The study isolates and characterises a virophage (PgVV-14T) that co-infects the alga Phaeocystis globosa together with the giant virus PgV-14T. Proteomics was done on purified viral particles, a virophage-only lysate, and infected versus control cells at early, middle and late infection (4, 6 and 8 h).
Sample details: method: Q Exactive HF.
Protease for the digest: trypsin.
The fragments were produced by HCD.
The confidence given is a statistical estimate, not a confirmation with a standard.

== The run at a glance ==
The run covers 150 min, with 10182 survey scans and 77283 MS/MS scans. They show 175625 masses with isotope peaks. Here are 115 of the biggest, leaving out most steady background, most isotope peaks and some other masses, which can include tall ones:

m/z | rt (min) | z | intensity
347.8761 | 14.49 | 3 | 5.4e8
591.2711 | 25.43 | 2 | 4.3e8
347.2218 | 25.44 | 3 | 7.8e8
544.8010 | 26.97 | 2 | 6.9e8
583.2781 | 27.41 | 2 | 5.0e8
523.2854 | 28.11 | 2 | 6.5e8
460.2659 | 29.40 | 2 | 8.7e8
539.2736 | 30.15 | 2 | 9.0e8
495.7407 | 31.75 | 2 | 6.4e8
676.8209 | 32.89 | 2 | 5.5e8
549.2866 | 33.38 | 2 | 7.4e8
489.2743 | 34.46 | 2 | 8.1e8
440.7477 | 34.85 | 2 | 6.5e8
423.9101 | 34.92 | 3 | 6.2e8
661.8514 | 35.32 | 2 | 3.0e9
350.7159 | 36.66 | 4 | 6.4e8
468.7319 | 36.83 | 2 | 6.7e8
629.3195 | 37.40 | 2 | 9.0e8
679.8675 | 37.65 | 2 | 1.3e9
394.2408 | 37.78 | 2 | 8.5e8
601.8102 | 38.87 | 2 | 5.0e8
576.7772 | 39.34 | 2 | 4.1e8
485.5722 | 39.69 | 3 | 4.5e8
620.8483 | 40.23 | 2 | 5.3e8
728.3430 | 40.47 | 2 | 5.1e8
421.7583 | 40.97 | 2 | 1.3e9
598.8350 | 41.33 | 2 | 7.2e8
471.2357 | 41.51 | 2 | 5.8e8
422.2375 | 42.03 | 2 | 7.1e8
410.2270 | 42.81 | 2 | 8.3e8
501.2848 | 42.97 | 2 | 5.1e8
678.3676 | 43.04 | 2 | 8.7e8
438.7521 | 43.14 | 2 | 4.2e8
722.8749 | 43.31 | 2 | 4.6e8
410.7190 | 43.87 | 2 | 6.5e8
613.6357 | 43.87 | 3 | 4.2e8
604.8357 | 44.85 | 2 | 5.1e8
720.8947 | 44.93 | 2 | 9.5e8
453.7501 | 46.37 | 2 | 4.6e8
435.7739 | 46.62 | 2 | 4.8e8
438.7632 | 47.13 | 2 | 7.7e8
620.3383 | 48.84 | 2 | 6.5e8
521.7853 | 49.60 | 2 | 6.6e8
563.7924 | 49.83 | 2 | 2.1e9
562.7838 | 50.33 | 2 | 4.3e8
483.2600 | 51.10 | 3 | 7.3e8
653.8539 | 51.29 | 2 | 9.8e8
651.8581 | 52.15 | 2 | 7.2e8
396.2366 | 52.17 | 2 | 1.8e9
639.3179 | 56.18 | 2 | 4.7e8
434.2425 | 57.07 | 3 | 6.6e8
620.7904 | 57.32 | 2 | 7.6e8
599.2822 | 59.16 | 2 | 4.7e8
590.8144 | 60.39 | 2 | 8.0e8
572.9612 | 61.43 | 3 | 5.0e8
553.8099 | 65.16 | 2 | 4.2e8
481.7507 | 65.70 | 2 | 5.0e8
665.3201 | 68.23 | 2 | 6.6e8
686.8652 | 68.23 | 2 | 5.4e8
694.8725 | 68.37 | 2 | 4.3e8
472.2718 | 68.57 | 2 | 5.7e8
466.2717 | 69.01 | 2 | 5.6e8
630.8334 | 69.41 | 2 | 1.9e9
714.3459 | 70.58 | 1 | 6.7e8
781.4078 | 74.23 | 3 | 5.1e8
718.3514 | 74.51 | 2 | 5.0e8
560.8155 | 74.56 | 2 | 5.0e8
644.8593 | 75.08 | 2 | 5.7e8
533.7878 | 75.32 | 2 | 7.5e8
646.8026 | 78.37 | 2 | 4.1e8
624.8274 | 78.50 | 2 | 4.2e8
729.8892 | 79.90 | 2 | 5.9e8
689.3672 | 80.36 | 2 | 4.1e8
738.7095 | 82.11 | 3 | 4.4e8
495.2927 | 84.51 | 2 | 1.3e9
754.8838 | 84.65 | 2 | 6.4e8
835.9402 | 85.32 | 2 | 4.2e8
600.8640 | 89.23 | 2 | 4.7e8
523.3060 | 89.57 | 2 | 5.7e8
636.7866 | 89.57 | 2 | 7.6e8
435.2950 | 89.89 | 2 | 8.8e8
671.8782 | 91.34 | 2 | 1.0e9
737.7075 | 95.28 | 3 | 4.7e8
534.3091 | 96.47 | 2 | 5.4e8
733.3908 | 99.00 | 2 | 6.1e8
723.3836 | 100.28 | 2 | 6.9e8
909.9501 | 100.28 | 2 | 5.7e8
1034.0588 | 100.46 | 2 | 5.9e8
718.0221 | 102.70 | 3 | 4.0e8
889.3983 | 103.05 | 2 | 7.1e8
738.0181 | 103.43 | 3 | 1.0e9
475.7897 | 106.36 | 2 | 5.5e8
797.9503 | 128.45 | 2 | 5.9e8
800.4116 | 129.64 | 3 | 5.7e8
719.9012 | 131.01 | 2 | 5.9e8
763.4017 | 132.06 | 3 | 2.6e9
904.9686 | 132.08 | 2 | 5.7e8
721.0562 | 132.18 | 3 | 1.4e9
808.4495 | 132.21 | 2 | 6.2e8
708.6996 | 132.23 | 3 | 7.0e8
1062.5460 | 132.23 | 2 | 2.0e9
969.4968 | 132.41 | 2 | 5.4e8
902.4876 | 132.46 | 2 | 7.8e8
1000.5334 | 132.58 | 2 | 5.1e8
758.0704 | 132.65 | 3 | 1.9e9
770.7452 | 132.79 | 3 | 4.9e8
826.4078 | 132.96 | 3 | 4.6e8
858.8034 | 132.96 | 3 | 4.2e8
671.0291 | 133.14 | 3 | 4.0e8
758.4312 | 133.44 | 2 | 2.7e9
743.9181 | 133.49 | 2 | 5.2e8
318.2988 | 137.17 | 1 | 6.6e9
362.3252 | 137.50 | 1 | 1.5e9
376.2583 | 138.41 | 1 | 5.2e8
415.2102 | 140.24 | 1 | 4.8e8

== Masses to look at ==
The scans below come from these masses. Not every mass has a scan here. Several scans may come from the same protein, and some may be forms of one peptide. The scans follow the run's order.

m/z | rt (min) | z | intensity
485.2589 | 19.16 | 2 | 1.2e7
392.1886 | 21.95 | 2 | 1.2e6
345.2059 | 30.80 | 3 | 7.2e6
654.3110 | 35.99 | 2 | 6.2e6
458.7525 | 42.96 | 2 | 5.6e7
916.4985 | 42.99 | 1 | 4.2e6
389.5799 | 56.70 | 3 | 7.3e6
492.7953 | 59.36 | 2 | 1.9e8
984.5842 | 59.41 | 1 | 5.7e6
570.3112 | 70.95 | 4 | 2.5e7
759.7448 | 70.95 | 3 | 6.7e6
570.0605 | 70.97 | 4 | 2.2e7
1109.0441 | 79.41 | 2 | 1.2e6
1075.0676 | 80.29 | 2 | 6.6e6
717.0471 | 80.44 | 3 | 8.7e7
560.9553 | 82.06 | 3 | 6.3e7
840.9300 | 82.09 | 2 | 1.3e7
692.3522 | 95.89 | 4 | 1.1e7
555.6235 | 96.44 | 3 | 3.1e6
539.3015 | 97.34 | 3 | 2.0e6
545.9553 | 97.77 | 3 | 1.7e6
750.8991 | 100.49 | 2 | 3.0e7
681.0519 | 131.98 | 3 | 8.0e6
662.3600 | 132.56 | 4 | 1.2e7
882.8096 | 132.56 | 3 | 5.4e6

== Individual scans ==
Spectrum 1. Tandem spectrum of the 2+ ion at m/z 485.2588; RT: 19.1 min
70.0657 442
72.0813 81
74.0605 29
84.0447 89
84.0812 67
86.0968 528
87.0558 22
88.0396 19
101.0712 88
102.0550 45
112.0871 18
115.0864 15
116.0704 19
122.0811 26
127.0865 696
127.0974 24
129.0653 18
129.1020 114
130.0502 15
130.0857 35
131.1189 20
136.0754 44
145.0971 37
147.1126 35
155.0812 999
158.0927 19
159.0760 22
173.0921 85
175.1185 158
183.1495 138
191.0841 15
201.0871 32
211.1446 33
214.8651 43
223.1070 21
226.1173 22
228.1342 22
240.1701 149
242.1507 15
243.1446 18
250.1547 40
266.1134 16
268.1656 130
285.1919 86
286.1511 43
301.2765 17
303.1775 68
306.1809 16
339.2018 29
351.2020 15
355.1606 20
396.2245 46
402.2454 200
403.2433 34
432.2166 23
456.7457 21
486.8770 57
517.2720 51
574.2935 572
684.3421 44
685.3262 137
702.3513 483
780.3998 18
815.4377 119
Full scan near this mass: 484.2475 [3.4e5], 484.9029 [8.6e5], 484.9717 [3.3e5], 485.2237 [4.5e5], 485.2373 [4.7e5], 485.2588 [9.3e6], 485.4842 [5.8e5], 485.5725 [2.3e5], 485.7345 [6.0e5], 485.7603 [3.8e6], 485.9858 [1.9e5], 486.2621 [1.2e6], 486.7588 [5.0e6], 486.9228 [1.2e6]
First choice: GPIQGDVQR [confident, 99%]
Matched peaks: 70.0657 imm(P) | 72.0813 imm(V) | 84.0447 imm(Q-NH3) | 86.0968 imm(L/I) | 88.0396 imm(D) | 101.0712 imm(Q) | 112.0871 imm(R-NH3) | 127.0865 a2 | 155.0812 b2 | 158.0927 y1-NH3 | 175.1185 y1 | 183.1495 internal-PI-CO | 211.1446 internal-PI | 228.1342 internal-VQ | 240.1701 a3 | 242.1507 internal-IQ | 250.1547 b3-H2O | 268.1656 b3 | 286.1511 y2-NH3 | 303.1775 y2 | 339.2018 internal-PIQ | 396.2245 b4 | 402.2454 y3 | 456.7457 y8^2+ | 517.2720 y4 | 574.2935 y5 | 684.3421 y6-H2O | 685.3262 y6-NH3 | 702.3513 y6 | 815.4377 y7

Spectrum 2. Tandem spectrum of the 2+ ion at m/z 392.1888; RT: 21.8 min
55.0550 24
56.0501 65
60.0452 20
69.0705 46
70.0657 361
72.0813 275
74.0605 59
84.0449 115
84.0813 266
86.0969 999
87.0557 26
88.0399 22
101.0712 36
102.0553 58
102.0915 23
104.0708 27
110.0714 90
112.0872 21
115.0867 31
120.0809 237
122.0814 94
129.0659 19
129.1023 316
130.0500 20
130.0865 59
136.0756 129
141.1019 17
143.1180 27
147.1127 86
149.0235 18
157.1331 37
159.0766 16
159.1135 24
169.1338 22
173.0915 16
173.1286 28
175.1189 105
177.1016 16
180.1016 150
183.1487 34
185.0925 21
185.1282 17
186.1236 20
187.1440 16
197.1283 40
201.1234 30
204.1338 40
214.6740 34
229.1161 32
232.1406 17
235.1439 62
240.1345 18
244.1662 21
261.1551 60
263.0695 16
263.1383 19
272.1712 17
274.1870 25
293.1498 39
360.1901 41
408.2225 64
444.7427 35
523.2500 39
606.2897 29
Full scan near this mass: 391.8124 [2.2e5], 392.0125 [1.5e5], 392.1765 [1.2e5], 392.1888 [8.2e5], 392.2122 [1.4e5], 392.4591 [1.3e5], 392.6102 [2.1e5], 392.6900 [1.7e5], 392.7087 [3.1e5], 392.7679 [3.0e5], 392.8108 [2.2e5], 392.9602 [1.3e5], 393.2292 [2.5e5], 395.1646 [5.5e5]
First choice: IM(+15.99)DFGGK [confident, 99%]
Matched peaks: 84.0813 imm(K-NH3) | 86.0969 imm(L/I) | 88.0399 imm(D) | 120.0809 imm(F) | 129.1023 y1-H2O | 130.0865 y1-NH3 | 147.1127 y1 | 186.1236 y2-H2O | 197.1283 b2-CH4SO | 204.1338 y2 | 261.1551 y3 | 360.1901 precursor-CH4SO^2+ | 408.2225 y4 | 523.2500 y5 | 606.2897 y6-CH4SO

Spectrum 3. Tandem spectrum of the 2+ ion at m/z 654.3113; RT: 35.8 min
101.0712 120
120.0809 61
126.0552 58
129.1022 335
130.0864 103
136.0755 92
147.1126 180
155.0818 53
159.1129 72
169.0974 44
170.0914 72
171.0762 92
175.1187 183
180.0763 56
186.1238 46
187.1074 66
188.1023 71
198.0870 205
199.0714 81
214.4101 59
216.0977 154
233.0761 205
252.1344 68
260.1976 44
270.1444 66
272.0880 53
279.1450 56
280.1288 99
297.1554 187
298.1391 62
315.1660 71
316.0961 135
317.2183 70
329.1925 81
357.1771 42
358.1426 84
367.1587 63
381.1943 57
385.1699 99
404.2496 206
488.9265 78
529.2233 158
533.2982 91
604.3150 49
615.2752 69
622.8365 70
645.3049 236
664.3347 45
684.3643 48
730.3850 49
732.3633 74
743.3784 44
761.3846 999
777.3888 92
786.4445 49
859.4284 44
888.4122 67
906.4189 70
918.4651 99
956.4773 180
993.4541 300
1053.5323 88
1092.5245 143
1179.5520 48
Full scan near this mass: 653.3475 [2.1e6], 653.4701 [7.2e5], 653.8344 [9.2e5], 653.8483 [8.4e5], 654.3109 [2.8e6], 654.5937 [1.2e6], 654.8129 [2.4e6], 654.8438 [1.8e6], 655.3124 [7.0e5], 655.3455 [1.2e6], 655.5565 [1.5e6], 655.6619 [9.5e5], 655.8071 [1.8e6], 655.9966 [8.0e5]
First choice: QSVSEPM(+15.99)ESGLK [confident, 99%]
Matched peaks: 101.0712 a1 | 129.1022 y1-H2O | 130.0864 y1-NH3 | 147.1126 y1 | 188.1023 a2 | 198.0870 b2-H2O | 199.0714 b2-NH3 | 216.0977 b2 | 260.1976 y2 | 297.1554 b3-H2O | 298.1391 b3-NH3 | 315.1660 b3 | 317.2183 y3 | 385.1699 b4-NH3 | 404.2496 y4 | 533.2982 y5 | 645.3049 precursor-H2O^2+ | 888.4122 y8-H2O | 906.4189 y8 | 993.4541 y9 | 1092.5245 y10 | 1179.5520 y11

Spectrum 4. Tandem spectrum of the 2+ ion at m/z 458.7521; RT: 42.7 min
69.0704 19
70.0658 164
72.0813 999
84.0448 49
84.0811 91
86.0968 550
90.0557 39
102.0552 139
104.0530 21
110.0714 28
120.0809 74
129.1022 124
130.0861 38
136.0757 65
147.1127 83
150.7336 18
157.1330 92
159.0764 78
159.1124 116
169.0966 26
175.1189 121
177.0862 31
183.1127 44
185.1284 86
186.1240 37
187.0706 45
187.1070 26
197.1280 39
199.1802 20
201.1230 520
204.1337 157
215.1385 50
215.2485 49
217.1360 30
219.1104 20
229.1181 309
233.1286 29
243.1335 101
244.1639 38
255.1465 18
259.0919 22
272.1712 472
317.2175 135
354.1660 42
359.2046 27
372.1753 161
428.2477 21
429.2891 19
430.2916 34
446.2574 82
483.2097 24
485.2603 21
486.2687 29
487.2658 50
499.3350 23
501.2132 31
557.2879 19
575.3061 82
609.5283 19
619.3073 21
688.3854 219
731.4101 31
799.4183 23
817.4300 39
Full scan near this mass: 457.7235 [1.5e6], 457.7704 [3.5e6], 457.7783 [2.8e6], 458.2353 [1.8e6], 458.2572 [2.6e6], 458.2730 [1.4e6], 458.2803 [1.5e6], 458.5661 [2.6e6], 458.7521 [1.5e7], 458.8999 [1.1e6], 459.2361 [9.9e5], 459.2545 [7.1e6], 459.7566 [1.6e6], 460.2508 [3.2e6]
First choice: VELEEIGK [confident, 99%]
Matched peaks: 72.0813 imm(V) | 84.0448 imm(E-H2O) | 84.0811 imm(K-NH3) | 86.0968 imm(L/I) | 102.0552 imm(E) | 129.1022 y1-H2O | 130.0861 y1-NH3 | 147.1127 y1 | 186.1240 y2-H2O | 187.1070 y2-NH3 | 201.1230 a2 | 204.1337 y2 | 215.1385 internal-EL-CO | 229.1181 b2 | 243.1335 internal-EL | 259.0919 internal-EE | 317.2175 y3 | 354.1660 internal-ELE-H2O | 372.1753 internal-ELE | 428.2477 y4-H2O | 446.2574 y4 | 485.2603 internal-LEEI | 557.2879 y5-H2O | 575.3061 y5 | 688.3854 y6 | 799.4183 y7-H2O | 817.4300 y7

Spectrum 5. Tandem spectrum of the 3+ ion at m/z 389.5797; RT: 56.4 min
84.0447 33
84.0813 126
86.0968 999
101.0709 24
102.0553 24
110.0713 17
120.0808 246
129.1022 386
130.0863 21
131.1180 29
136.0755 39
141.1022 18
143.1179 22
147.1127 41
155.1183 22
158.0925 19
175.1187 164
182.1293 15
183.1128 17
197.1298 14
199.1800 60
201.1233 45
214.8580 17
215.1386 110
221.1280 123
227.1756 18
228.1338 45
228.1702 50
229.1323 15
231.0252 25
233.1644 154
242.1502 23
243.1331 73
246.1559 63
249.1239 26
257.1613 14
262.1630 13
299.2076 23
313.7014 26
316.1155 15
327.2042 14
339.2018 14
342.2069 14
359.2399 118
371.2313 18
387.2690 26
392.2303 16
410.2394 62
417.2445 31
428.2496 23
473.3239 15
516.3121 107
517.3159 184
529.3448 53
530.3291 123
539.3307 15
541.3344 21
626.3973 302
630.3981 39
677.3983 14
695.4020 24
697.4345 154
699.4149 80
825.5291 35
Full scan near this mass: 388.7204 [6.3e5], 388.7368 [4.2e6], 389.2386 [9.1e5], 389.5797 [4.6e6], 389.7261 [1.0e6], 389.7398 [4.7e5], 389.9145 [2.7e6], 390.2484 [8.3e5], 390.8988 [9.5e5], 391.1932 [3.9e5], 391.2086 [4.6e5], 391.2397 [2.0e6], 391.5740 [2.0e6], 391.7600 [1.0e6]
First choice: IEVKAPGIIAR [confident, 99%]
Matched peaks: 84.0447 imm(E-H2O) | 84.0813 imm(K-NH3) | 86.0968 imm(L/I) | 102.0553 imm(E) | 158.0925 y1-NH3 | 175.1187 y1 | 199.1800 internal-II-CO | 215.1386 a2 | 227.1756 internal-II | 228.1702 internal-VK | 229.1323 y2-NH3 | 243.1331 b2 | 246.1559 y2 | 262.1630 b5-H2O^2+ | 299.2076 internal-VKA | 313.7014 y6^2+ | 339.2018 b7-H2O^2+ | 359.2399 y3 | 428.2496 internal-EVKA | 529.3448 y5 | 541.3344 b5 | 626.3973 y6 | 677.3983 b7-H2O | 695.4020 b7 | 697.4345 y7 | 825.5291 y8

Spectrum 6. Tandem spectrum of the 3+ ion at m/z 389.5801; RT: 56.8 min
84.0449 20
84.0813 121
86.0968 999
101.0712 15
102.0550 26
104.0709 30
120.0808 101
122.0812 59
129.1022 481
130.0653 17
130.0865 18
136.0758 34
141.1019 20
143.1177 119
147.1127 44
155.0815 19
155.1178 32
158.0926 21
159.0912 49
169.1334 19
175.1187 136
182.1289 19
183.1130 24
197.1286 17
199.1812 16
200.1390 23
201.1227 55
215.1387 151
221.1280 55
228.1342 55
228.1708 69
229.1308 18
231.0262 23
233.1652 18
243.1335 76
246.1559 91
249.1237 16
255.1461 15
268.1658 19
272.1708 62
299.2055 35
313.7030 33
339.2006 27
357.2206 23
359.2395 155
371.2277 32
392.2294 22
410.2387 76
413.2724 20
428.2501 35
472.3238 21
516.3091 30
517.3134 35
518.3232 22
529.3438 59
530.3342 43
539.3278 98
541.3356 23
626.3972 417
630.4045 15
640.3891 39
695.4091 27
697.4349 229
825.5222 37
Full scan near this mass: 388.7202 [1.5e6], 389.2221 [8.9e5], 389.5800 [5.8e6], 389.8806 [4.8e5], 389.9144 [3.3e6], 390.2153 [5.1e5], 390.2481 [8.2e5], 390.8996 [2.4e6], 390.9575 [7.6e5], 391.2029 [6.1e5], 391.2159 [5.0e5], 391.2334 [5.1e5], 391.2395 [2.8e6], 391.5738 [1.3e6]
Same precursor as scan 5 and at about the same time. Shared peaks include scan 5's y1, y2, y3, y5, y6, y6^2+, y7 and y8.
First choice: IEVKAPGIIAR [confident, 99%]
Matched peaks: 84.0449 imm(E-H2O) | 84.0813 imm(K-NH3) | 86.0968 imm(L/I) | 102.0550 imm(E) | 155.0815 internal-PG | 158.0926 y1-NH3 | 175.1187 y1 | 200.1390 internal-KA | 215.1387 a2 | 228.1708 internal-VK | 229.1308 y2-NH3 | 243.1335 b2 | 246.1559 y2 | 268.1658 internal-PGI | 299.2055 internal-VKA | 313.7030 y6^2+ | 339.2006 b7-H2O^2+ | 359.2395 y3 | 413.2724 y8^2+ | 428.2501 internal-EVKA | 472.3238 y4 | 518.3232 y10-H2O^2+ | 529.3438 y5 | 541.3356 b5 | 626.3972 y6 | 695.4091 b7 | 697.4349 y7 | 825.5222 y8

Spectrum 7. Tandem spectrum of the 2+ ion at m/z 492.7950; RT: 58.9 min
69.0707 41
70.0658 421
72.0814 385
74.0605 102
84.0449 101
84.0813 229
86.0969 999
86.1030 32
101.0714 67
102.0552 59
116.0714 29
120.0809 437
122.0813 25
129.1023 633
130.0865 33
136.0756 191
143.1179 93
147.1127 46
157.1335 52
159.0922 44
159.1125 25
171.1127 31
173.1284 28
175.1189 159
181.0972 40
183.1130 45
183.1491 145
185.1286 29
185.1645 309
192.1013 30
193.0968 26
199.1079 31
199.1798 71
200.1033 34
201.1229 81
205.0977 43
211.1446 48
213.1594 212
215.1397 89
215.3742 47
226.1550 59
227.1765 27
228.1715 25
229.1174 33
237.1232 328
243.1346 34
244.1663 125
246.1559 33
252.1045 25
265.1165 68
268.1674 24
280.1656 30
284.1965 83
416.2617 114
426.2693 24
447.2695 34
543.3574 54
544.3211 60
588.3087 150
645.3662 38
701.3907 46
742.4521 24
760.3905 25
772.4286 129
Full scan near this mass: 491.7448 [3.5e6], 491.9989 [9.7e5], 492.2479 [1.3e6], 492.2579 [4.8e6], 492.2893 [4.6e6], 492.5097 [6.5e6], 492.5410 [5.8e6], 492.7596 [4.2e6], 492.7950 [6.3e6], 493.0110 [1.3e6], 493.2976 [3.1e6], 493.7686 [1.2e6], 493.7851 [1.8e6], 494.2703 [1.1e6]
First choice: VLAIGDGIAR [confident, 99%]
Matched peaks: 72.0814 imm(V) | 86.0969 imm(L/I) | 175.1189 y1 | 185.1645 a2 | 213.1594 b2 | 246.1559 y2 | 284.1965 b3 | 416.2617 y4 | 588.3087 y6 | 701.3907 y7 | 772.4286 y8

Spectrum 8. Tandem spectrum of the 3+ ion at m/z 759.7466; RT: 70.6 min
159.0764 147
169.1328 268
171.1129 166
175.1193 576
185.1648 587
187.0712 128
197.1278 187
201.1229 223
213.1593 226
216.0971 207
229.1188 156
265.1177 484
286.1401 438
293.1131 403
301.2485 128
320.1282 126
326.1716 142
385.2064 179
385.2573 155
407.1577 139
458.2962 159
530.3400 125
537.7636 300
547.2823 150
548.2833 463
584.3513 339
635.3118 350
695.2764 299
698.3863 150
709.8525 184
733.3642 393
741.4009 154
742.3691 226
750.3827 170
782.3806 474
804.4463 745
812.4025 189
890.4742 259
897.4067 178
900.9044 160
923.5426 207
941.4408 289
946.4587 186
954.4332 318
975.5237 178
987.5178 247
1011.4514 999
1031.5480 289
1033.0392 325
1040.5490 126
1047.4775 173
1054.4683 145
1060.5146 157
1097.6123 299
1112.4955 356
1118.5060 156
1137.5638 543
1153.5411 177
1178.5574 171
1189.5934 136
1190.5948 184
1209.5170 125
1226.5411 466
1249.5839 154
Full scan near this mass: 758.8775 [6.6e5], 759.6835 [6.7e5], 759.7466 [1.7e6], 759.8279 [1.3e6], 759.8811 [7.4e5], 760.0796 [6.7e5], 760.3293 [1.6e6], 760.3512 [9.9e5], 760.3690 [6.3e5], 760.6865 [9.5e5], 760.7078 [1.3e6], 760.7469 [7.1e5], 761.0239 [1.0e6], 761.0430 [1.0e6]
First choice: VIDGLGDPIDGKGPIQGDVQRK [probable, 90%]
Matched peaks: 185.1648 a2 | 213.1593 b2 | 385.2064 b4 | 530.3400 y4 | 804.4463 y15^2+ | 890.4742 y17^2+ | 975.5237 y19^2+ | 1033.0392 y20^2+ | 1097.6123 y10

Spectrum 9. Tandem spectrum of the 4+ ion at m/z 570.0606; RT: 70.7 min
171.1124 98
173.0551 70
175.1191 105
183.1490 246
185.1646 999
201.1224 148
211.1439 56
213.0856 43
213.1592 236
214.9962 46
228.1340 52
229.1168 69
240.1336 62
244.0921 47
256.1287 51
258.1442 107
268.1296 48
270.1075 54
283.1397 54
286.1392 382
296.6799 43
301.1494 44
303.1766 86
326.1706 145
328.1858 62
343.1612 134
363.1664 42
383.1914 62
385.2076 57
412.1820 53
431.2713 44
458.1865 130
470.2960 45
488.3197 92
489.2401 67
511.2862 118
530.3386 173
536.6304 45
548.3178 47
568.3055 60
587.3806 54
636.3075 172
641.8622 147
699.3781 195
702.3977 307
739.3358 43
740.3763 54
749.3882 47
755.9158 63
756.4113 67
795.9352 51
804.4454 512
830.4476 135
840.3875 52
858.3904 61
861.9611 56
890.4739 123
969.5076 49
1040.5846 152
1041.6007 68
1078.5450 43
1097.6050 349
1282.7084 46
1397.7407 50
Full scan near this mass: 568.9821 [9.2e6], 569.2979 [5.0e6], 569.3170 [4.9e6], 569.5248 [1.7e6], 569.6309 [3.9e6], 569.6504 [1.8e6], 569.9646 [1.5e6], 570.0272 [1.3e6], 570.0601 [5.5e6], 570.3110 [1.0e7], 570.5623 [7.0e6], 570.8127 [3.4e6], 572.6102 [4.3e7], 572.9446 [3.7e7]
The same neutral mass as scan 8, at another charge and at about the same time. The peaks in common include that scan's b2, b4, y4, y10, y15^2+ and y17^2+.
First choice: VIDGLGDPIDGKGPIQGDVQRK [confident, 99%]
Matched peaks: 171.1124 internal-GL | 173.0551 internal-DG | 183.1490 internal-PI-CO | 185.1646 a2 | 201.1224 internal-ID-CO | 211.1439 internal-PI | 213.0856 internal-DP | 213.1592 b2 | 228.1340 internal-VQ | 229.1168 internal-ID | 270.1075 internal-GDP | 286.1392 internal-IDG | 301.1494 internal-DGK | 326.1706 internal-DPI | 328.1858 b3 | 343.1612 internal-DVQ | 383.1914 internal-LGDP | 385.2076 b4 | 431.2713 y3 | 511.2862 internal-PIDGK | 530.3386 y4 | 536.6304 y15^3+ | 568.3055 internal-PIDGKG | 641.8622 y12^2+ | 699.3781 y13^2+ | 702.3977 y6 | 749.3882 b8-H2O | 755.9158 y14^2+ | 756.4113 y14^2+ 13C | 795.9352 y15-NH3^2+ | 804.4454 y15^2+ | 830.4476 y7 | 861.9611 y16^2+ | 890.4739 y17^2+ | 1040.5846 y9 | 1097.6050 y10 | 1282.7084 y12 | 1397.7407 y13

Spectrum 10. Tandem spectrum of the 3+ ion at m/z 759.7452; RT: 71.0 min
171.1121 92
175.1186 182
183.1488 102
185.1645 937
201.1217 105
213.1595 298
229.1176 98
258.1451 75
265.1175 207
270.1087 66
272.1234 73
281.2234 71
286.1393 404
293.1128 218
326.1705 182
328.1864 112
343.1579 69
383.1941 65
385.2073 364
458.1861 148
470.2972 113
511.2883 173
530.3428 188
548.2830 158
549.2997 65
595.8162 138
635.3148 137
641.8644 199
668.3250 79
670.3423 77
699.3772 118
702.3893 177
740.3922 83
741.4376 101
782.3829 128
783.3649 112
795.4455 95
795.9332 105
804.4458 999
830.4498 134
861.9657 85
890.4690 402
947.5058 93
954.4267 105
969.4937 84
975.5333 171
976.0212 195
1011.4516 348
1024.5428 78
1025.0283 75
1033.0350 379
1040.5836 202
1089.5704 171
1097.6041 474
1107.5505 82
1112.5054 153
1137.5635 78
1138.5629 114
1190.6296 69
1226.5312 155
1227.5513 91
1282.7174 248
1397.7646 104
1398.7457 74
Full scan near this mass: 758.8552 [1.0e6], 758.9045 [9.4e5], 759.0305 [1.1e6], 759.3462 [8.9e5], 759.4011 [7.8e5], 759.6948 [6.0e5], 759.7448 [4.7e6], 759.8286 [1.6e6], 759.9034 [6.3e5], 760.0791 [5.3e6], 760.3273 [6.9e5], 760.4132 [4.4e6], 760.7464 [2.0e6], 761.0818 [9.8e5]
The same neutral mass as scan 9, at another charge and at about the same time. Shared peaks include scan 9's y9, y10, y12, y12^2+, y13^2+, y15^2+, y16^2+ and y17^2+.
First choice: VIDGLGDPIDGKGPIQGDVQRK [confident, 99%]
Matched peaks: 171.1121 internal-GL | 185.1645 a2 | 201.1217 internal-ID-CO | 213.1595 b2 | 229.1176 internal-ID | 270.1087 internal-GDP | 272.1234 internal-GDV | 286.1393 internal-IDG | 326.1705 internal-DPI | 328.1864 b3 | 343.1579 internal-DVQ | 383.1941 internal-LGDP | 385.2073 b4 | 511.2883 internal-PIDGK | 530.3428 y4 | 641.8644 y12^2+ | 670.3423 b7 | 699.3772 y13^2+ | 702.3893 y6 | 795.4455 y15-H2O^2+ | 795.9332 y15-NH3^2+ | 804.4458 y15^2+ | 830.4498 y7 | 861.9657 y16^2+ | 890.4690 y17^2+ | 1033.0350 y20^2+ | 1040.5836 y9 | 1089.5704 y21^2+ | 1097.6041 y10 | 1282.7174 y12

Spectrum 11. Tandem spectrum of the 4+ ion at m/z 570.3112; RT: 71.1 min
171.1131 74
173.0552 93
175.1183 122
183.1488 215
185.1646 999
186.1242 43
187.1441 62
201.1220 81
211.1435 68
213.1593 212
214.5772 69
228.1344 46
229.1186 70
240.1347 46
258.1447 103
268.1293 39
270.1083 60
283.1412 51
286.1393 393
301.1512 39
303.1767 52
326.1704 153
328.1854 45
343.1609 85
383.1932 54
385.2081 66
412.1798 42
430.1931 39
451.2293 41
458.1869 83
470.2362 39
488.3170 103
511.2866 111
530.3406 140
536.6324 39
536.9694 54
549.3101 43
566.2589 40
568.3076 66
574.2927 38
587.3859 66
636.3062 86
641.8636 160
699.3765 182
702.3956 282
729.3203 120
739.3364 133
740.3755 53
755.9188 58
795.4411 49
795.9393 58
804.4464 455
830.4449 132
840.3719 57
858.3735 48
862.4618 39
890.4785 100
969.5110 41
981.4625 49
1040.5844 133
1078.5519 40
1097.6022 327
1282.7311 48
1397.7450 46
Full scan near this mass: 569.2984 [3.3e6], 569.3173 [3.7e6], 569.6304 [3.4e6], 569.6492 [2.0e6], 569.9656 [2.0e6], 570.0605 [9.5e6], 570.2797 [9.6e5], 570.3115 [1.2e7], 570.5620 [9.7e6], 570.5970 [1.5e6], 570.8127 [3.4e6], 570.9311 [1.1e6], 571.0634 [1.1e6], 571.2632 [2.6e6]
First choice: VIDGLGDPIDGKGPIQGDVQRK selected as M+1 [confident, 99%]
Matched peaks: 171.1131 internal-GL | 173.0552 internal-DG | 183.1488 internal-PI-CO | 185.1646 a2 | 186.1242 internal-GK | 201.1220 internal-ID-CO | 211.1435 internal-PI | 213.1593 b2 | 228.1344 internal-VQ | 229.1186 internal-ID | 270.1083 internal-GDP | 286.1393 internal-IDG | 301.1512 internal-DGK | 326.1704 internal-DPI | 328.1854 b3 | 343.1609 internal-DVQ | 383.1932 internal-LGDP | 385.2081 b4 | 511.2866 internal-PIDGK | 530.3406 y4 | 536.6324 y15^3+ | 536.9694 y15^3+ 13C | 549.3101 y10^2+ | 568.3076 internal-PIDGKG | 641.8636 y12^2+ | 699.3765 y13^2+ | 702.3956 y6 | 755.9188 y14^2+ | 795.4411 y15-H2O^2+ | 795.9393 y15-NH3^2+ | 804.4464 y15^2+ | 830.4449 y7 | 862.4618 b9-H2O | 890.4785 y17^2+ | 1040.5844 y9 | 1097.6022 y10 | 1282.7311 y12 | 1397.7450 y13

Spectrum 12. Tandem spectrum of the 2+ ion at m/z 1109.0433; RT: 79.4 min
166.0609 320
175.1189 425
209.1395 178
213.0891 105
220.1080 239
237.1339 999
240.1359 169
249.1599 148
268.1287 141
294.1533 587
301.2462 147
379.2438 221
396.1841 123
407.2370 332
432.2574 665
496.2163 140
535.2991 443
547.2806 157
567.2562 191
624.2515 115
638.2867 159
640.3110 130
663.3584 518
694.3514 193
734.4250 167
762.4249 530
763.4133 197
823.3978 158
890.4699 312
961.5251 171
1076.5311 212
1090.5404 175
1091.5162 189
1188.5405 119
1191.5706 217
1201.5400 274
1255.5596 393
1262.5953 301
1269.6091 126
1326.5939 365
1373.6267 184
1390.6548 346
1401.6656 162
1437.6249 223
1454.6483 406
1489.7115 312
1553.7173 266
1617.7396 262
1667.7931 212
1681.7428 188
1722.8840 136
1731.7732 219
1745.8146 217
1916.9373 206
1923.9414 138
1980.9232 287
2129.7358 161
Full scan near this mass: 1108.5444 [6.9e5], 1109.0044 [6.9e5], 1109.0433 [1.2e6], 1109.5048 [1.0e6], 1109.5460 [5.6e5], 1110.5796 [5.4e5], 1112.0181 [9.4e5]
First choice: VHGLQQVQAGEM(+15.99)VEFDSGLR selected as M+1 [confident, 99%]
Matched peaks: 175.1189 y1 | 209.1395 a2 | 237.1339 b2 | 294.1533 b3 | 379.2438 a4 | 407.2370 b4 | 432.2574 y4 | 535.2991 b5 | 547.2806 y5 | 663.3584 b6 | 694.3514 y6 | 734.4250 a7 | 762.4249 b7 | 823.3978 y7 | 890.4699 b8 | 961.5251 b9 | 1255.5596 y11 | 1262.5953 y12-CH4SO | 1326.5939 y12 | 1390.6548 y13-CH4SO | 1437.6249 y13-NH3 | 1454.6483 y13 | 1553.7173 y14

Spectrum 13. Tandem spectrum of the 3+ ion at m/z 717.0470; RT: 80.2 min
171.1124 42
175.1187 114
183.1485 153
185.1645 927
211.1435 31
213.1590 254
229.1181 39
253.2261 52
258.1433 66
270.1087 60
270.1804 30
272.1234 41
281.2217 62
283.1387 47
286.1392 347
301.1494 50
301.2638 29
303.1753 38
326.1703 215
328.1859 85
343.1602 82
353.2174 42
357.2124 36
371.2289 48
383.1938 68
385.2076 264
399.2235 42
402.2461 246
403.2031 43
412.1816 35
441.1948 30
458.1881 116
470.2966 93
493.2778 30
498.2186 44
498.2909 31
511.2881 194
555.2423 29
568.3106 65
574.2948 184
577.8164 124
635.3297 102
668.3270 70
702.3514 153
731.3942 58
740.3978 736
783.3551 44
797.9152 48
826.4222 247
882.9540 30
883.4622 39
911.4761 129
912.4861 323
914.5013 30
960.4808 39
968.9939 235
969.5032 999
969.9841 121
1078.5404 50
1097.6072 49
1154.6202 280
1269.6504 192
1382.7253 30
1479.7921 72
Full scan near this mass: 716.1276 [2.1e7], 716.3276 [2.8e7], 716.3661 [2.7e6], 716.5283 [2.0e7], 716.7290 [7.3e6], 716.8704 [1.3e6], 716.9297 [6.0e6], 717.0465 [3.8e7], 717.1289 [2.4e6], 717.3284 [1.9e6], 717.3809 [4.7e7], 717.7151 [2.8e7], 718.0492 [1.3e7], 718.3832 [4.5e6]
Relative to scan 9, this peptide measures about 128.09 Da lighter. The peaks in common include that scan's b2, b3 and b4. Moved by the same mass: that scan's y3 to 303.1753 (y2 here), y4 to 402.2461 (y3 here), y6 to 574.2948 (y5 here), y7 to 702.3514 (y6 here), y9 to 912.4861 (y8 here).
First choice: VIDGLGDPIDGKGPIQGDVQR [confident, 99%]
Matched peaks: 171.1124 internal-GL | 175.1187 y1 | 183.1485 internal-PI-CO | 185.1645 a2 | 211.1435 internal-PI | 213.1590 b2 | 229.1181 internal-ID | 270.1087 internal-GDP | 272.1234 internal-GDV | 286.1392 internal-IDG | 301.1494 internal-DGK | 303.1753 y2 | 326.1703 internal-DPI | 328.1859 b3 | 343.1602 internal-DVQ | 357.2124 a4 | 383.1938 internal-LGDP | 385.2076 b4 | 399.2235 internal-IDGL | 402.2461 y3 | 441.1948 internal-DPID | 470.2966 a5 | 498.2909 b5 | 511.2881 internal-PIDGK | 568.3106 internal-PIDGKG | 574.2948 y5 | 577.8164 y11^2+ | 635.3297 y12^2+ | 702.3514 y6 | 731.3942 y14-H2O^2+ | 740.3978 y14^2+ | 797.9152 y15^2+ | 826.4222 y16^2+ | 882.9540 y17^2+ | 883.4622 y17^2+ 13C | 911.4761 y18^2+ | 912.4861 y8 | 960.4808 y19-NH3^2+ | 968.9939 y19^2+ | 969.5032 y9 | 1097.6072 y10 | 1154.6202 y11 | 1269.6504 y12 | 1382.7253 y13 | 1479.7921 y14

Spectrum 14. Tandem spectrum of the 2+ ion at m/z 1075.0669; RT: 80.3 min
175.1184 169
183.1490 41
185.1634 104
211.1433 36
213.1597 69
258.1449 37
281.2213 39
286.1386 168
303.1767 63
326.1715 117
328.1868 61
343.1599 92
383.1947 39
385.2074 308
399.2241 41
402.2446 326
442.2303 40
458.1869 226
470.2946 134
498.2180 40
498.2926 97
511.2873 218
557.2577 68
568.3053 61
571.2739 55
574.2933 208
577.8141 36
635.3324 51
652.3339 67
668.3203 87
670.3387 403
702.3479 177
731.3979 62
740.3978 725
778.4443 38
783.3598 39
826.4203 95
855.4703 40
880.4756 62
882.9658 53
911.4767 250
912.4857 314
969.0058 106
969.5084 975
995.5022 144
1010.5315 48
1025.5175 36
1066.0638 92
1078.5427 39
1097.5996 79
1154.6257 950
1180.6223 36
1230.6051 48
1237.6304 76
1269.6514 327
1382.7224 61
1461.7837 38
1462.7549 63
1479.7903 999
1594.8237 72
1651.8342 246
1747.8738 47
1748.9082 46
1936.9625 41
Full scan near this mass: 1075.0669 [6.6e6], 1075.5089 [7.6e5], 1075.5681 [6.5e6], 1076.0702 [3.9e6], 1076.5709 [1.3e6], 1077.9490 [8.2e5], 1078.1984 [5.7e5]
The same neutral mass as scan 13, in a different charge state and at about the same time. Shared peaks include that scan's y12, y12^2+, y13, y14, y14^2+, y16^2+, y17^2+ and y18^2+.
First choice: VIDGLGDPIDGKGPIQGDVQR [confident, 99%]
Matched peaks: 175.1184 y1 | 183.1490 internal-PI-CO | 185.1634 a2 | 211.1433 internal-PI | 213.1597 b2 | 286.1386 internal-IDG | 303.1767 y2 | 326.1715 internal-DPI | 328.1868 b3 | 343.1599 internal-DVQ | 383.1947 internal-LGDP | 385.2074 b4 | 399.2241 internal-IDGL | 402.2446 y3 | 470.2946 a5 | 498.2926 b5 | 511.2873 internal-PIDGK | 557.2577 y5-NH3 | 568.3053 internal-PIDGKG | 574.2933 y5 | 577.8141 y11^2+ | 635.3324 y12^2+ | 652.3339 b7-H2O | 670.3387 b7 | 702.3479 y6 | 731.3979 y14-H2O^2+ | 740.3978 y14^2+ | 826.4203 y16^2+ | 880.4756 b9 | 882.9658 y17^2+ | 911.4767 y18^2+ | 912.4857 y8 | 969.5084 y9 | 995.5022 b10 | 1025.5175 y20^2+ | 1066.0638 precursor-H2O^2+ | 1097.5996 y10 | 1154.6257 y11 | 1180.6223 b12 | 1237.6304 b13 | 1269.6514 y12 | 1382.7224 y13 | 1461.7837 y14-H2O | 1462.7549 y14-NH3 | 1479.7903 y14 | 1594.8237 y15 | 1651.8342 y16 | 1747.8738 b18 | 1936.9625 y19

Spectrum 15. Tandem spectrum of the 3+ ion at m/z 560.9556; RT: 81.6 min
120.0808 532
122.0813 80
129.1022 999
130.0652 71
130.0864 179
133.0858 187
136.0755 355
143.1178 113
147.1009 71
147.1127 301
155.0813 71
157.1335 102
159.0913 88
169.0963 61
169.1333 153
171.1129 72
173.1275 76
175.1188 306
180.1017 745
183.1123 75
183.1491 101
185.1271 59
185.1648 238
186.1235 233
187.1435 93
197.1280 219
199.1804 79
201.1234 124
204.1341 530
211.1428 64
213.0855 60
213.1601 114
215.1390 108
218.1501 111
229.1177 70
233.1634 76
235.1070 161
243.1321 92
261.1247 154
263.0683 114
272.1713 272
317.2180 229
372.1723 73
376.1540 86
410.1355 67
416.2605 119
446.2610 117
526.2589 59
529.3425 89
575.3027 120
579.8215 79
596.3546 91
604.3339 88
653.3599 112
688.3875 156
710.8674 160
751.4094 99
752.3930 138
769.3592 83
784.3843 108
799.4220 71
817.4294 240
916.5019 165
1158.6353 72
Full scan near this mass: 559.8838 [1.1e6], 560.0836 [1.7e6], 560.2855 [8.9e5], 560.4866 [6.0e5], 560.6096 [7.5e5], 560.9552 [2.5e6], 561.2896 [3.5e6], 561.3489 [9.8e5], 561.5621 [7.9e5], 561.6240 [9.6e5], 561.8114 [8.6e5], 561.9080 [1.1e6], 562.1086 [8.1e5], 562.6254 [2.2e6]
Against scan 2, this peptide measures about 897.48 Da heavier. Recurring here: that scan's y1 and y2. Shifted by that mass: that scan's y3 to 1158.6353 (y11 here).
First choice: IM(+15.99)DFGGKVELEEIGK [confident, 99%]
Matched peaks: 120.0808 imm(F) | 129.1022 y1-H2O | 130.0864 y1-NH3 | 147.1127 y1 | 186.1235 y2-H2O | 197.1280 b2-CH4SO | 204.1341 y2 | 261.1247 b2 | 317.2180 y3 | 376.1540 b3 | 410.1355 internal-M(+15.99)DF | 446.2610 y4 | 575.3027 y5 | 579.8215 y11^2+ | 653.3599 y12^2+ | 688.3875 y6 | 710.8674 y13^2+ | 784.3843 y14^2+ | 799.4220 y7-H2O | 817.4294 y7 | 916.5019 y8 | 1158.6353 y11

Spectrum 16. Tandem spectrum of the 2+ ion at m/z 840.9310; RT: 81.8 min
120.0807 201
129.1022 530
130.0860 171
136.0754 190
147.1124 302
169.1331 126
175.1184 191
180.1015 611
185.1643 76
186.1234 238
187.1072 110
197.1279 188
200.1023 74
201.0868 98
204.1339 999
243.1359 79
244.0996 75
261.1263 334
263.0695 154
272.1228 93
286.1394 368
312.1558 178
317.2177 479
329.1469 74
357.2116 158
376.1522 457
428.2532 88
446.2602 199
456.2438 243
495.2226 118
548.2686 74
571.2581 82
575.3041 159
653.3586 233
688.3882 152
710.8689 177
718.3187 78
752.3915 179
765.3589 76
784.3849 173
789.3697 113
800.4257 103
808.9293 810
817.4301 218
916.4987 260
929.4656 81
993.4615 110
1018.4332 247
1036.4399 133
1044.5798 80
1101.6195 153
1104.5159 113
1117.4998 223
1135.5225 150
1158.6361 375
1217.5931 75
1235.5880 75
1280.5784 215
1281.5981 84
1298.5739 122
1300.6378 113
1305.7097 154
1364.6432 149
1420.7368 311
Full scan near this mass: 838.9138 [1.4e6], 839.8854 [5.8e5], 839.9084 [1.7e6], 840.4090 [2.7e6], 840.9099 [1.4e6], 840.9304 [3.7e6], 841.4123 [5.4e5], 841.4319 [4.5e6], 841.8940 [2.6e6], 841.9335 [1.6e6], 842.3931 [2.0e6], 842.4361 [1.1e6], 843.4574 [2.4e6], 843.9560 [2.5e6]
The same neutral mass as scan 15, in a different charge state and at about the same time. Shared peaks include scan 15's y5, y6, y7, y8, y11, y12^2+, y13^2+ and y14^2+.
First choice: IM(+15.99)DFGGKVELEEIGK [confident, 99%]
Matched peaks: 120.0807 imm(F) | 129.1022 y1-H2O | 130.0860 y1-NH3 | 147.1124 y1 | 186.1234 y2-H2O | 187.1072 y2-NH3 | 197.1279 b2-CH4SO | 204.1339 y2 | 243.1359 internal-EL | 261.1263 b2 | 263.0695 internal-M(+15.99)D | 312.1558 b3-CH4SO | 317.2177 y3 | 357.2116 internal-KVE | 376.1522 b3 | 428.2532 y4-H2O | 446.2602 y4 | 575.3041 y5 | 653.3586 y12^2+ | 688.3882 y6 | 710.8689 y13^2+ | 752.3915 y14-CH4SO^2+ | 765.3589 b7 | 784.3849 y14^2+ | 800.4257 b8-CH4SO | 808.9293 precursor-CH4SO^2+ | 817.4301 y7 | 916.4987 y8 | 929.4656 b9-CH4SO | 993.4615 b9 | 1044.5798 y9 | 1101.6195 y10 | 1158.6361 y11 | 1217.5931 b11-H2O | 1235.5880 b11 | 1300.6378 b12-CH4SO | 1305.7097 y12 | 1364.6432 b12 | 1420.7368 y13

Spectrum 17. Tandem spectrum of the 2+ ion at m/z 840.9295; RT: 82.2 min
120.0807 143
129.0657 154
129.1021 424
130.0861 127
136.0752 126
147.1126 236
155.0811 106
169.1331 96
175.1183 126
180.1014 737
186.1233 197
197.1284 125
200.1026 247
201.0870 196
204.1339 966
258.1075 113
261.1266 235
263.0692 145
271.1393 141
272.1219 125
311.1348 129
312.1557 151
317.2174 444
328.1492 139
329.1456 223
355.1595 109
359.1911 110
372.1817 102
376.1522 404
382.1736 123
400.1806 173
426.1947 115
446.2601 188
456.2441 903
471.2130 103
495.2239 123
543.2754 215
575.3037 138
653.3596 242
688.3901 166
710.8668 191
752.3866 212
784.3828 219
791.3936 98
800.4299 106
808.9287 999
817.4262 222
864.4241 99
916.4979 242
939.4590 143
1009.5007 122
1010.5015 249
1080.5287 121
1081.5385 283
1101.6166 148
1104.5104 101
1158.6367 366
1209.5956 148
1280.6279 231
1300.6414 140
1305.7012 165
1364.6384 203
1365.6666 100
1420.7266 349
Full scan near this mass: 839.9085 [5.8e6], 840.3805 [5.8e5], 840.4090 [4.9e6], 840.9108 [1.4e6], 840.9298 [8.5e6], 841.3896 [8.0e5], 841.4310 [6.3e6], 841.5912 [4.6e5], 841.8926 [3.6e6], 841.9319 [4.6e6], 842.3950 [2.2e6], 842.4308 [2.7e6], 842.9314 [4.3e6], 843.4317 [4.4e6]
The same neutral mass as scan 15, at another charge. The peaks in common include scan 15's y5, y6, y7, y8, y11, y12^2+, y13^2+ and y14^2+.
First choice: IM(+15.99)DFGGKVELEEIGK [confident, 99%]
Matched peaks: 120.0807 imm(F) | 129.1021 y1-H2O | 130.0861 y1-NH3 | 147.1126 y1 | 186.1233 y2-H2O | 197.1284 b2-CH4SO | 204.1339 y2 | 261.1266 b2 | 312.1557 b3-CH4SO | 317.2174 y3 | 376.1522 b3 | 446.2601 y4 | 575.3037 y5 | 653.3596 y12^2+ | 688.3901 y6 | 710.8668 y13^2+ | 752.3866 y14-CH4SO^2+ | 784.3828 y14^2+ | 800.4299 b8-CH4SO | 808.9287 precursor-CH4SO^2+ | 817.4262 y7 | 864.4241 b8 | 916.4979 y8 | 1101.6166 y10 | 1158.6367 y11 | 1300.6414 b12-CH4SO | 1305.7012 y12 | 1364.6384 b12 | 1420.7266 y13

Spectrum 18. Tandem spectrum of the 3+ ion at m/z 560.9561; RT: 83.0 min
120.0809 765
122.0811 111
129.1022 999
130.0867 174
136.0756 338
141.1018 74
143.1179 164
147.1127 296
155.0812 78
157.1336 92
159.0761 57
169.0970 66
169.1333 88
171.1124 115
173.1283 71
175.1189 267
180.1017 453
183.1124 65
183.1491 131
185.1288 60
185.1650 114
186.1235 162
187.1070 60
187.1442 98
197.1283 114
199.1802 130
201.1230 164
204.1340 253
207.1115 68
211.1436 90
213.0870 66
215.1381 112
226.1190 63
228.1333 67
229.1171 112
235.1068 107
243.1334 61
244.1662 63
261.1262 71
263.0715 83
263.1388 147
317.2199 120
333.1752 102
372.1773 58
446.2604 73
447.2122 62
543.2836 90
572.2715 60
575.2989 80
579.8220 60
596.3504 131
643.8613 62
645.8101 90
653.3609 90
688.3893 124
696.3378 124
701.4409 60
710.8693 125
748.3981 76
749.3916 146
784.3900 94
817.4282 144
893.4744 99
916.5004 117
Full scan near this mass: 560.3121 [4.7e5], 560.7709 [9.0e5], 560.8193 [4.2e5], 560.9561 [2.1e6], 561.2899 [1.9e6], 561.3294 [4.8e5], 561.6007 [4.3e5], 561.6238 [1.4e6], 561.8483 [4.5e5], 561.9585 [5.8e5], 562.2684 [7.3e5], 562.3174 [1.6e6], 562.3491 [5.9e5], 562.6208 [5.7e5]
The same neutral mass as scan 16, in a different charge state. Shared peaks include that scan's y4, y5, y6, y7, y8, y12^2+, y13^2+ and y14^2+.
First choice: IM(+15.99)DFGGKVELEEIGK [confident, 99%]
Matched peaks: 120.0809 imm(F) | 129.1022 y1-H2O | 130.0867 y1-NH3 | 147.1127 y1 | 186.1235 y2-H2O | 187.1070 y2-NH3 | 197.1283 b2-CH4SO | 204.1340 y2 | 261.1262 b2 | 317.2199 y3 | 372.1773 internal-ELE | 446.2604 y4 | 575.2989 y5 | 579.8220 y11^2+ | 653.3609 y12^2+ | 688.3893 y6 | 710.8693 y13^2+ | 784.3900 y14^2+ | 817.4282 y7 | 916.5004 y8

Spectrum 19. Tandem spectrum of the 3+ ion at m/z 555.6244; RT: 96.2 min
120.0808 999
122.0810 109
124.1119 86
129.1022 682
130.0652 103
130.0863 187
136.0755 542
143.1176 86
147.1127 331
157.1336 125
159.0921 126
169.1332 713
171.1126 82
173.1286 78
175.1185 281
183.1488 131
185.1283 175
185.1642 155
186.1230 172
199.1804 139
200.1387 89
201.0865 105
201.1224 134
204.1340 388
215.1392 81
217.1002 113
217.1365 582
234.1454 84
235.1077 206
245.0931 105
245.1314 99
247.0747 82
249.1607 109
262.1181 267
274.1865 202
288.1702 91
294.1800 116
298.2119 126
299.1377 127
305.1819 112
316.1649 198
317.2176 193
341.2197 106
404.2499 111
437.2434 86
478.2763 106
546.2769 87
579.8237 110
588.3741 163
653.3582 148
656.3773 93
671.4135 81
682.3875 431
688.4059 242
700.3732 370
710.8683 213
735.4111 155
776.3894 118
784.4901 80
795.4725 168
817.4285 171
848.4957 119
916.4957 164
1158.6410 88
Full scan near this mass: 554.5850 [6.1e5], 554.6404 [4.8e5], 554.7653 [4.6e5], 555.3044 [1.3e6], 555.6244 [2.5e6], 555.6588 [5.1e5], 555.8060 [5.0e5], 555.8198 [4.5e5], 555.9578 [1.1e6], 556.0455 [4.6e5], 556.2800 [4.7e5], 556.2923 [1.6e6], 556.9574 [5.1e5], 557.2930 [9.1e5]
Against scan 17, the neutral mass is about 15.99 Da lighter. The peaks in common include scan 17's y1, y2, y3, y7, y8, y11, y12^2+ and y13^2+. Shifted by that mass, divided by the ion's charge: that scan's b2 to 245.1314, y14^2+ to 776.3894.
First choice: IMDFGGKVELEEIGK [confident, 99%]
Matched peaks: 120.0808 imm(F) | 129.1022 y1-H2O | 130.0863 y1-NH3 | 147.1127 y1 | 186.1230 y2-H2O | 204.1340 y2 | 217.1365 a2 | 245.1314 b2 | 262.1181 internal-FGG | 317.2176 y3 | 579.8237 y11^2+ | 653.3582 y12^2+ | 710.8683 y13^2+ | 776.3894 y14^2+ | 817.4285 y7 | 916.4957 y8 | 1158.6410 y11

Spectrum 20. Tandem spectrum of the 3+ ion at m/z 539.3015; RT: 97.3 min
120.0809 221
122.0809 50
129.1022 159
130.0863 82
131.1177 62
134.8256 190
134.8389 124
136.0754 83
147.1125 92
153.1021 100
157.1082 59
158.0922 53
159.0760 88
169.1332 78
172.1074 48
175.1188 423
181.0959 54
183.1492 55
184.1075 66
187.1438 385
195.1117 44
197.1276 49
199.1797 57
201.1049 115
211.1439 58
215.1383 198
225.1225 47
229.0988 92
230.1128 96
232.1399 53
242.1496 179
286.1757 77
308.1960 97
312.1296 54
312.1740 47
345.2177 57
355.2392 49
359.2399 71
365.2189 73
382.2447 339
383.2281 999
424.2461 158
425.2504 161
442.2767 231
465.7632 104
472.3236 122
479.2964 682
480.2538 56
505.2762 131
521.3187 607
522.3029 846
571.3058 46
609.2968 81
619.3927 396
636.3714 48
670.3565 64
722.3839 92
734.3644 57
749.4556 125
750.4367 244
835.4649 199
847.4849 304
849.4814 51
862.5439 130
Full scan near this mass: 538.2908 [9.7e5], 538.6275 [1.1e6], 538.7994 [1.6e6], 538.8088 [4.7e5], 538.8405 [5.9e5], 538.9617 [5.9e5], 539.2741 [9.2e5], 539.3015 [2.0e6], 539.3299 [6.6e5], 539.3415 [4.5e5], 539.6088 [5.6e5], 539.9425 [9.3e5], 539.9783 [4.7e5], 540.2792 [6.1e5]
First choice: TGAIIDIPVGQGM(+15.99)LGR selected as M+2 [possible, 50%]
Matched peaks: 157.1082 y1-H2O | 158.0922 y1-NH3 | 159.0760 b2 | 175.1188 y1 | 230.1128 b3 | 232.1399 y2 | 571.3058 b6 | 670.3565 y7-CH4SO | 734.3644 y7

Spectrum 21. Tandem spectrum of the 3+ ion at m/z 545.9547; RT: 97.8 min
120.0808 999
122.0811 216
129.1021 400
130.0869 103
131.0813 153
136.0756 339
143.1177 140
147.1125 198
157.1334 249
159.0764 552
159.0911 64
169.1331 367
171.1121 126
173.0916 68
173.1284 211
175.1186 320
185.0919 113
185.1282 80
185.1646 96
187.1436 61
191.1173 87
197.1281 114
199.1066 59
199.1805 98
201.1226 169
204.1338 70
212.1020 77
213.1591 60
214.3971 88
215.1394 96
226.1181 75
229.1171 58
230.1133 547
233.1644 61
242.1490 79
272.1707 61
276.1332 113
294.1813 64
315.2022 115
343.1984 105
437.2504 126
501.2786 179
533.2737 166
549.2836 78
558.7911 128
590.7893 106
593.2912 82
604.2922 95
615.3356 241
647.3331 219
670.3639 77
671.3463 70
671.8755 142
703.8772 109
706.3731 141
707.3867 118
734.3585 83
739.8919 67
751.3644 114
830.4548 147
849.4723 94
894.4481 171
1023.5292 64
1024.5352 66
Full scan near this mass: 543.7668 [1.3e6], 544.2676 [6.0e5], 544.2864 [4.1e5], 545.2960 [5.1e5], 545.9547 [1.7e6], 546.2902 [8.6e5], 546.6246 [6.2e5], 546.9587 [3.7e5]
First choice: TGAIIDIPVGQGM(+15.99)LGR + a sodium ion in place of a proton (+21.982 Da) (site open) [probable, 90%]
Matched peaks: 131.0813 a2 | 159.0764 b2 | 175.1186 y1 | 212.1020 b3-H2O | 230.1133 b3 | 242.1490 internal-GAI | 315.2022 a4 | 343.1984 b4 | 549.2836 y5 | 558.7911 y11-CH4SO^2+ | 590.7893 y11^2+ | 593.2912 b6 | 615.3356 y12-CH4SO^2+ | 647.3331 y12^2+ | 670.3639 y7-CH4SO | 671.8755 y13-CH4SO^2+ | 703.8772 y13^2+ | 706.3731 b7 | 734.3585 y7

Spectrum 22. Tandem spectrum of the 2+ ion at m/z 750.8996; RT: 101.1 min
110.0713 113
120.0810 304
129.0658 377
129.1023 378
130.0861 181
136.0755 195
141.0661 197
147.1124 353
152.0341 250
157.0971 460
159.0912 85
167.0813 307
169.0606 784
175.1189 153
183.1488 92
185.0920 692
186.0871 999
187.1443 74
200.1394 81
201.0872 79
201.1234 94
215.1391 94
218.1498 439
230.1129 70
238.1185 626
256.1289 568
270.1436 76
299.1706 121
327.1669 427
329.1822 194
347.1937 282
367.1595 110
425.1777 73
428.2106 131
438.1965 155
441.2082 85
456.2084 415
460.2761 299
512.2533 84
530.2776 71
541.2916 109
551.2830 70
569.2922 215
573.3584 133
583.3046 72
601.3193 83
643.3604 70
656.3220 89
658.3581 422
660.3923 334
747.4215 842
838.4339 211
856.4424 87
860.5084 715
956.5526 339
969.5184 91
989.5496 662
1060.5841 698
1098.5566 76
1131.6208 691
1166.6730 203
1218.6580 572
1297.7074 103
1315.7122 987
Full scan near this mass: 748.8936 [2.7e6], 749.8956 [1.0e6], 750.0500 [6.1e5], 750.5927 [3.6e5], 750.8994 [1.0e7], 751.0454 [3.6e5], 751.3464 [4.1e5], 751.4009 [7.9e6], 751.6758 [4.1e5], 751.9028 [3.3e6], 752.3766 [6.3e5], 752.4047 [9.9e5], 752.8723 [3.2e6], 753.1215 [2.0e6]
First choice: GQPSAAELSSIIEAK [confident, 99%]
Matched peaks: 129.1023 y1-H2O | 130.0861 y1-NH3 | 147.1124 y1 | 157.0971 internal-PS-CO | 167.0813 internal-PS-H2O | 169.0606 b2-NH3 | 185.0920 internal-PS | 186.0871 b2 | 200.1394 y2-H2O | 201.0872 internal-AE | 201.1234 y2-NH3 | 218.1498 y2 | 230.1129 internal-SAA | 238.1185 internal-PSA-H2O | 256.1289 internal-PSA | 327.1669 internal-PSAA | 329.1822 y3-H2O | 347.1937 y3 | 441.2082 b5 | 456.2084 internal-PSAAE | 460.2761 y4 | 569.2922 internal-PSAAEL | 573.3584 y5 | 601.3193 y12-NH3^2+ | 643.3604 y6-NH3 | 658.3581 y13^2+ | 660.3923 y6 | 747.4215 y7 | 860.5084 y8 | 989.5496 y9 | 1060.5841 y10 | 1131.6208 y11 | 1218.6580 y12 | 1297.7074 y13-H2O | 1315.7122 y13

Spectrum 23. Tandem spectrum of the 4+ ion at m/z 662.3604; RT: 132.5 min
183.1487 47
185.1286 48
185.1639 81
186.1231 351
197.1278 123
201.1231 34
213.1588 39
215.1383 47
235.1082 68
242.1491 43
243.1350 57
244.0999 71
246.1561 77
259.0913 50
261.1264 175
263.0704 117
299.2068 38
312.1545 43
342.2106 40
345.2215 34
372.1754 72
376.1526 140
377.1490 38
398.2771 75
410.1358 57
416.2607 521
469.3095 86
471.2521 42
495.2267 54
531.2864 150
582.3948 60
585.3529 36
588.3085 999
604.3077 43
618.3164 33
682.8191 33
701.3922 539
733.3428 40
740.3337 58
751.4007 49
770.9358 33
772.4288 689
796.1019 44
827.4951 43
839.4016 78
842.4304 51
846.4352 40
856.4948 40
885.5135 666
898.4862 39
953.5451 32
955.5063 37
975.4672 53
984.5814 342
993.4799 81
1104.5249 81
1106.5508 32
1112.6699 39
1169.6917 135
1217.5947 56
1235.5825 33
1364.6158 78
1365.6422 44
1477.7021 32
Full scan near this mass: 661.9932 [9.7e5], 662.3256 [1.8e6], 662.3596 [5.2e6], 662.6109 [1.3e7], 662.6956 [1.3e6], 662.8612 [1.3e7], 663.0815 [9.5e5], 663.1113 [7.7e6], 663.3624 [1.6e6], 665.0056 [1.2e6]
Compared with scan 16, the neutral mass is about 965.57 Da heavier. Shared peaks include that scan's b2 and b3. Moved by the same mass: that scan's y1 to 1112.6699 (y11 here), y2 to 1169.6917 (y12 here).
First choice: IM(+15.99)DFGGKVELEEIGKVLAIGDGIAR [confident, 99%]
Matched peaks: 185.1286 internal-LA | 185.1639 internal-VL-CO | 186.1231 internal-GK | 197.1278 b2-CH4SO | 213.1588 internal-VL | 215.1383 internal-EL-CO | 242.1491 internal-AIG | 243.1350 internal-EL | 246.1561 y2 | 259.0913 internal-EE | 261.1264 b2 | 263.0704 internal-M(+15.99)D | 299.2068 internal-IGK | 312.1545 b3-CH4SO | 342.2106 y3-NH3 | 372.1754 internal-ELE | 376.1526 b3 | 398.2771 internal-IGKV | 410.1358 internal-M(+15.99)DF | 416.2607 y4 | 531.2864 y5 | 585.3529 y12^2+ | 588.3085 y6 | 682.8191 b12^2+ | 701.3922 y7 | 770.9358 y15^2+ | 772.4288 y8 | 796.1019 y23^3+ | 885.5135 y9 | 984.5814 y10 | 1106.5508 b10 | 1112.6699 y11 | 1169.6917 y12 | 1217.5947 b11-H2O

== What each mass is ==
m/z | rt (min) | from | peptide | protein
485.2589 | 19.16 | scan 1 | GPIQGDVQR | ATP synthase subunit alpha (A0A7S0HS29)
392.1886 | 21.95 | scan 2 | IM(+15.99)DFGGK | ATP synthase subunit alpha (A0A7S0HS29)
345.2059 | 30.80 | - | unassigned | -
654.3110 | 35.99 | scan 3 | QSVSEPM(+15.99)ESGLK | ATP synthase subunit alpha (A0A7S0HS29)
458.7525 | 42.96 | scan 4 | VELEEIGK | ATP synthase subunit alpha (A0A7S0HS29)
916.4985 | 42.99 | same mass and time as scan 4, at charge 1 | VELEEIGK | ATP synthase subunit alpha (A0A7S0HS29)
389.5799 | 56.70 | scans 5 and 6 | IEVKAPGIIAR | ATP synthase subunit alpha (A0A7S0HS29)
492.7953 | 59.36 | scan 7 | VLAIGDGIAR | ATP synthase subunit alpha (A0A7S0HS29)
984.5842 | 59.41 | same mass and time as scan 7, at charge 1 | VLAIGDGIAR | ATP synthase subunit alpha (A0A7S0HS29)
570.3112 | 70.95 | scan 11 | VIDGLGDPIDGKGPIQGDVQRK selected as M+1 | ATP synthase subunit alpha (A0A7S0HS29)
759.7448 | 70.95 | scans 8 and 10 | VIDGLGDPIDGKGPIQGDVQRK | ATP synthase subunit alpha (A0A7S0HS29)
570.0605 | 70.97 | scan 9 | VIDGLGDPIDGKGPIQGDVQRK | ATP synthase subunit alpha (A0A7S0HS29)
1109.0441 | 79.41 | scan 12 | VHGLQQVQAGEM(+15.99)VEFDSGLR selected as M+1 | ATP synthase subunit alpha (A0A7S0HS29)
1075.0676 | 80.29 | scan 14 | VIDGLGDPIDGKGPIQGDVQR | ATP synthase subunit alpha (A0A7S0HS29)
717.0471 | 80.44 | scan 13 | VIDGLGDPIDGKGPIQGDVQR | ATP synthase subunit alpha (A0A7S0HS29)
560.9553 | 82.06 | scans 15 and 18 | IM(+15.99)DFGGKVELEEIGK | ATP synthase subunit alpha (A0A7S0HS29)
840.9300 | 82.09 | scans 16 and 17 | IM(+15.99)DFGGKVELEEIGK | ATP synthase subunit alpha (A0A7S0HS29)
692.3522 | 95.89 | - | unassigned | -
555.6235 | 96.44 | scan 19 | IMDFGGKVELEEIGK | ATP synthase subunit alpha (A0A7S0HS29)
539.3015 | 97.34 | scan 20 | TGAIIDIPVGQGM(+15.99)LGR selected as M+2 (only a guess) | ATP synthase subunit alpha (A0A7S0HS29), if the peptide is right
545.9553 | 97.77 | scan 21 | TGAIIDIPVGQGM(+15.99)LGR plus a sodium ion in place of a proton (+21.982 Da), site not determined | ATP synthase subunit alpha (A0A7S0HS29)
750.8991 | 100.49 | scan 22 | GQPSAAELSSIIEAK | ATP synthase subunit alpha (A0A7S0HS29)
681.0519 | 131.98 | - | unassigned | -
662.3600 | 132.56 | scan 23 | IM(+15.99)DFGGKVELEEIGKVLAIGDGIAR | ATP synthase subunit alpha (A0A7S0HS29)
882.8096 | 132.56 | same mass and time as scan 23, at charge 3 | IM(+15.99)DFGGKVELEEIGKVLAIGDGIAR | ATP synthase subunit alpha (A0A7S0HS29)

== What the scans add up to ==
- Scans 1, 2, 3, 4, 5, 6, 7, 8, 9, 10, 11, 12, 13, 14, 15, 16, 17, 18, 19, 21, 22 and 23: 13 peptides of ATP synthase subunit alpha (PANT1444_LOCUS12578, A0A7S0HS29, Phaeocystis antarctica). These scans cover residues 52-111, 142-179 and 181-203 of its 565 residues. Scan 20 may belong here too.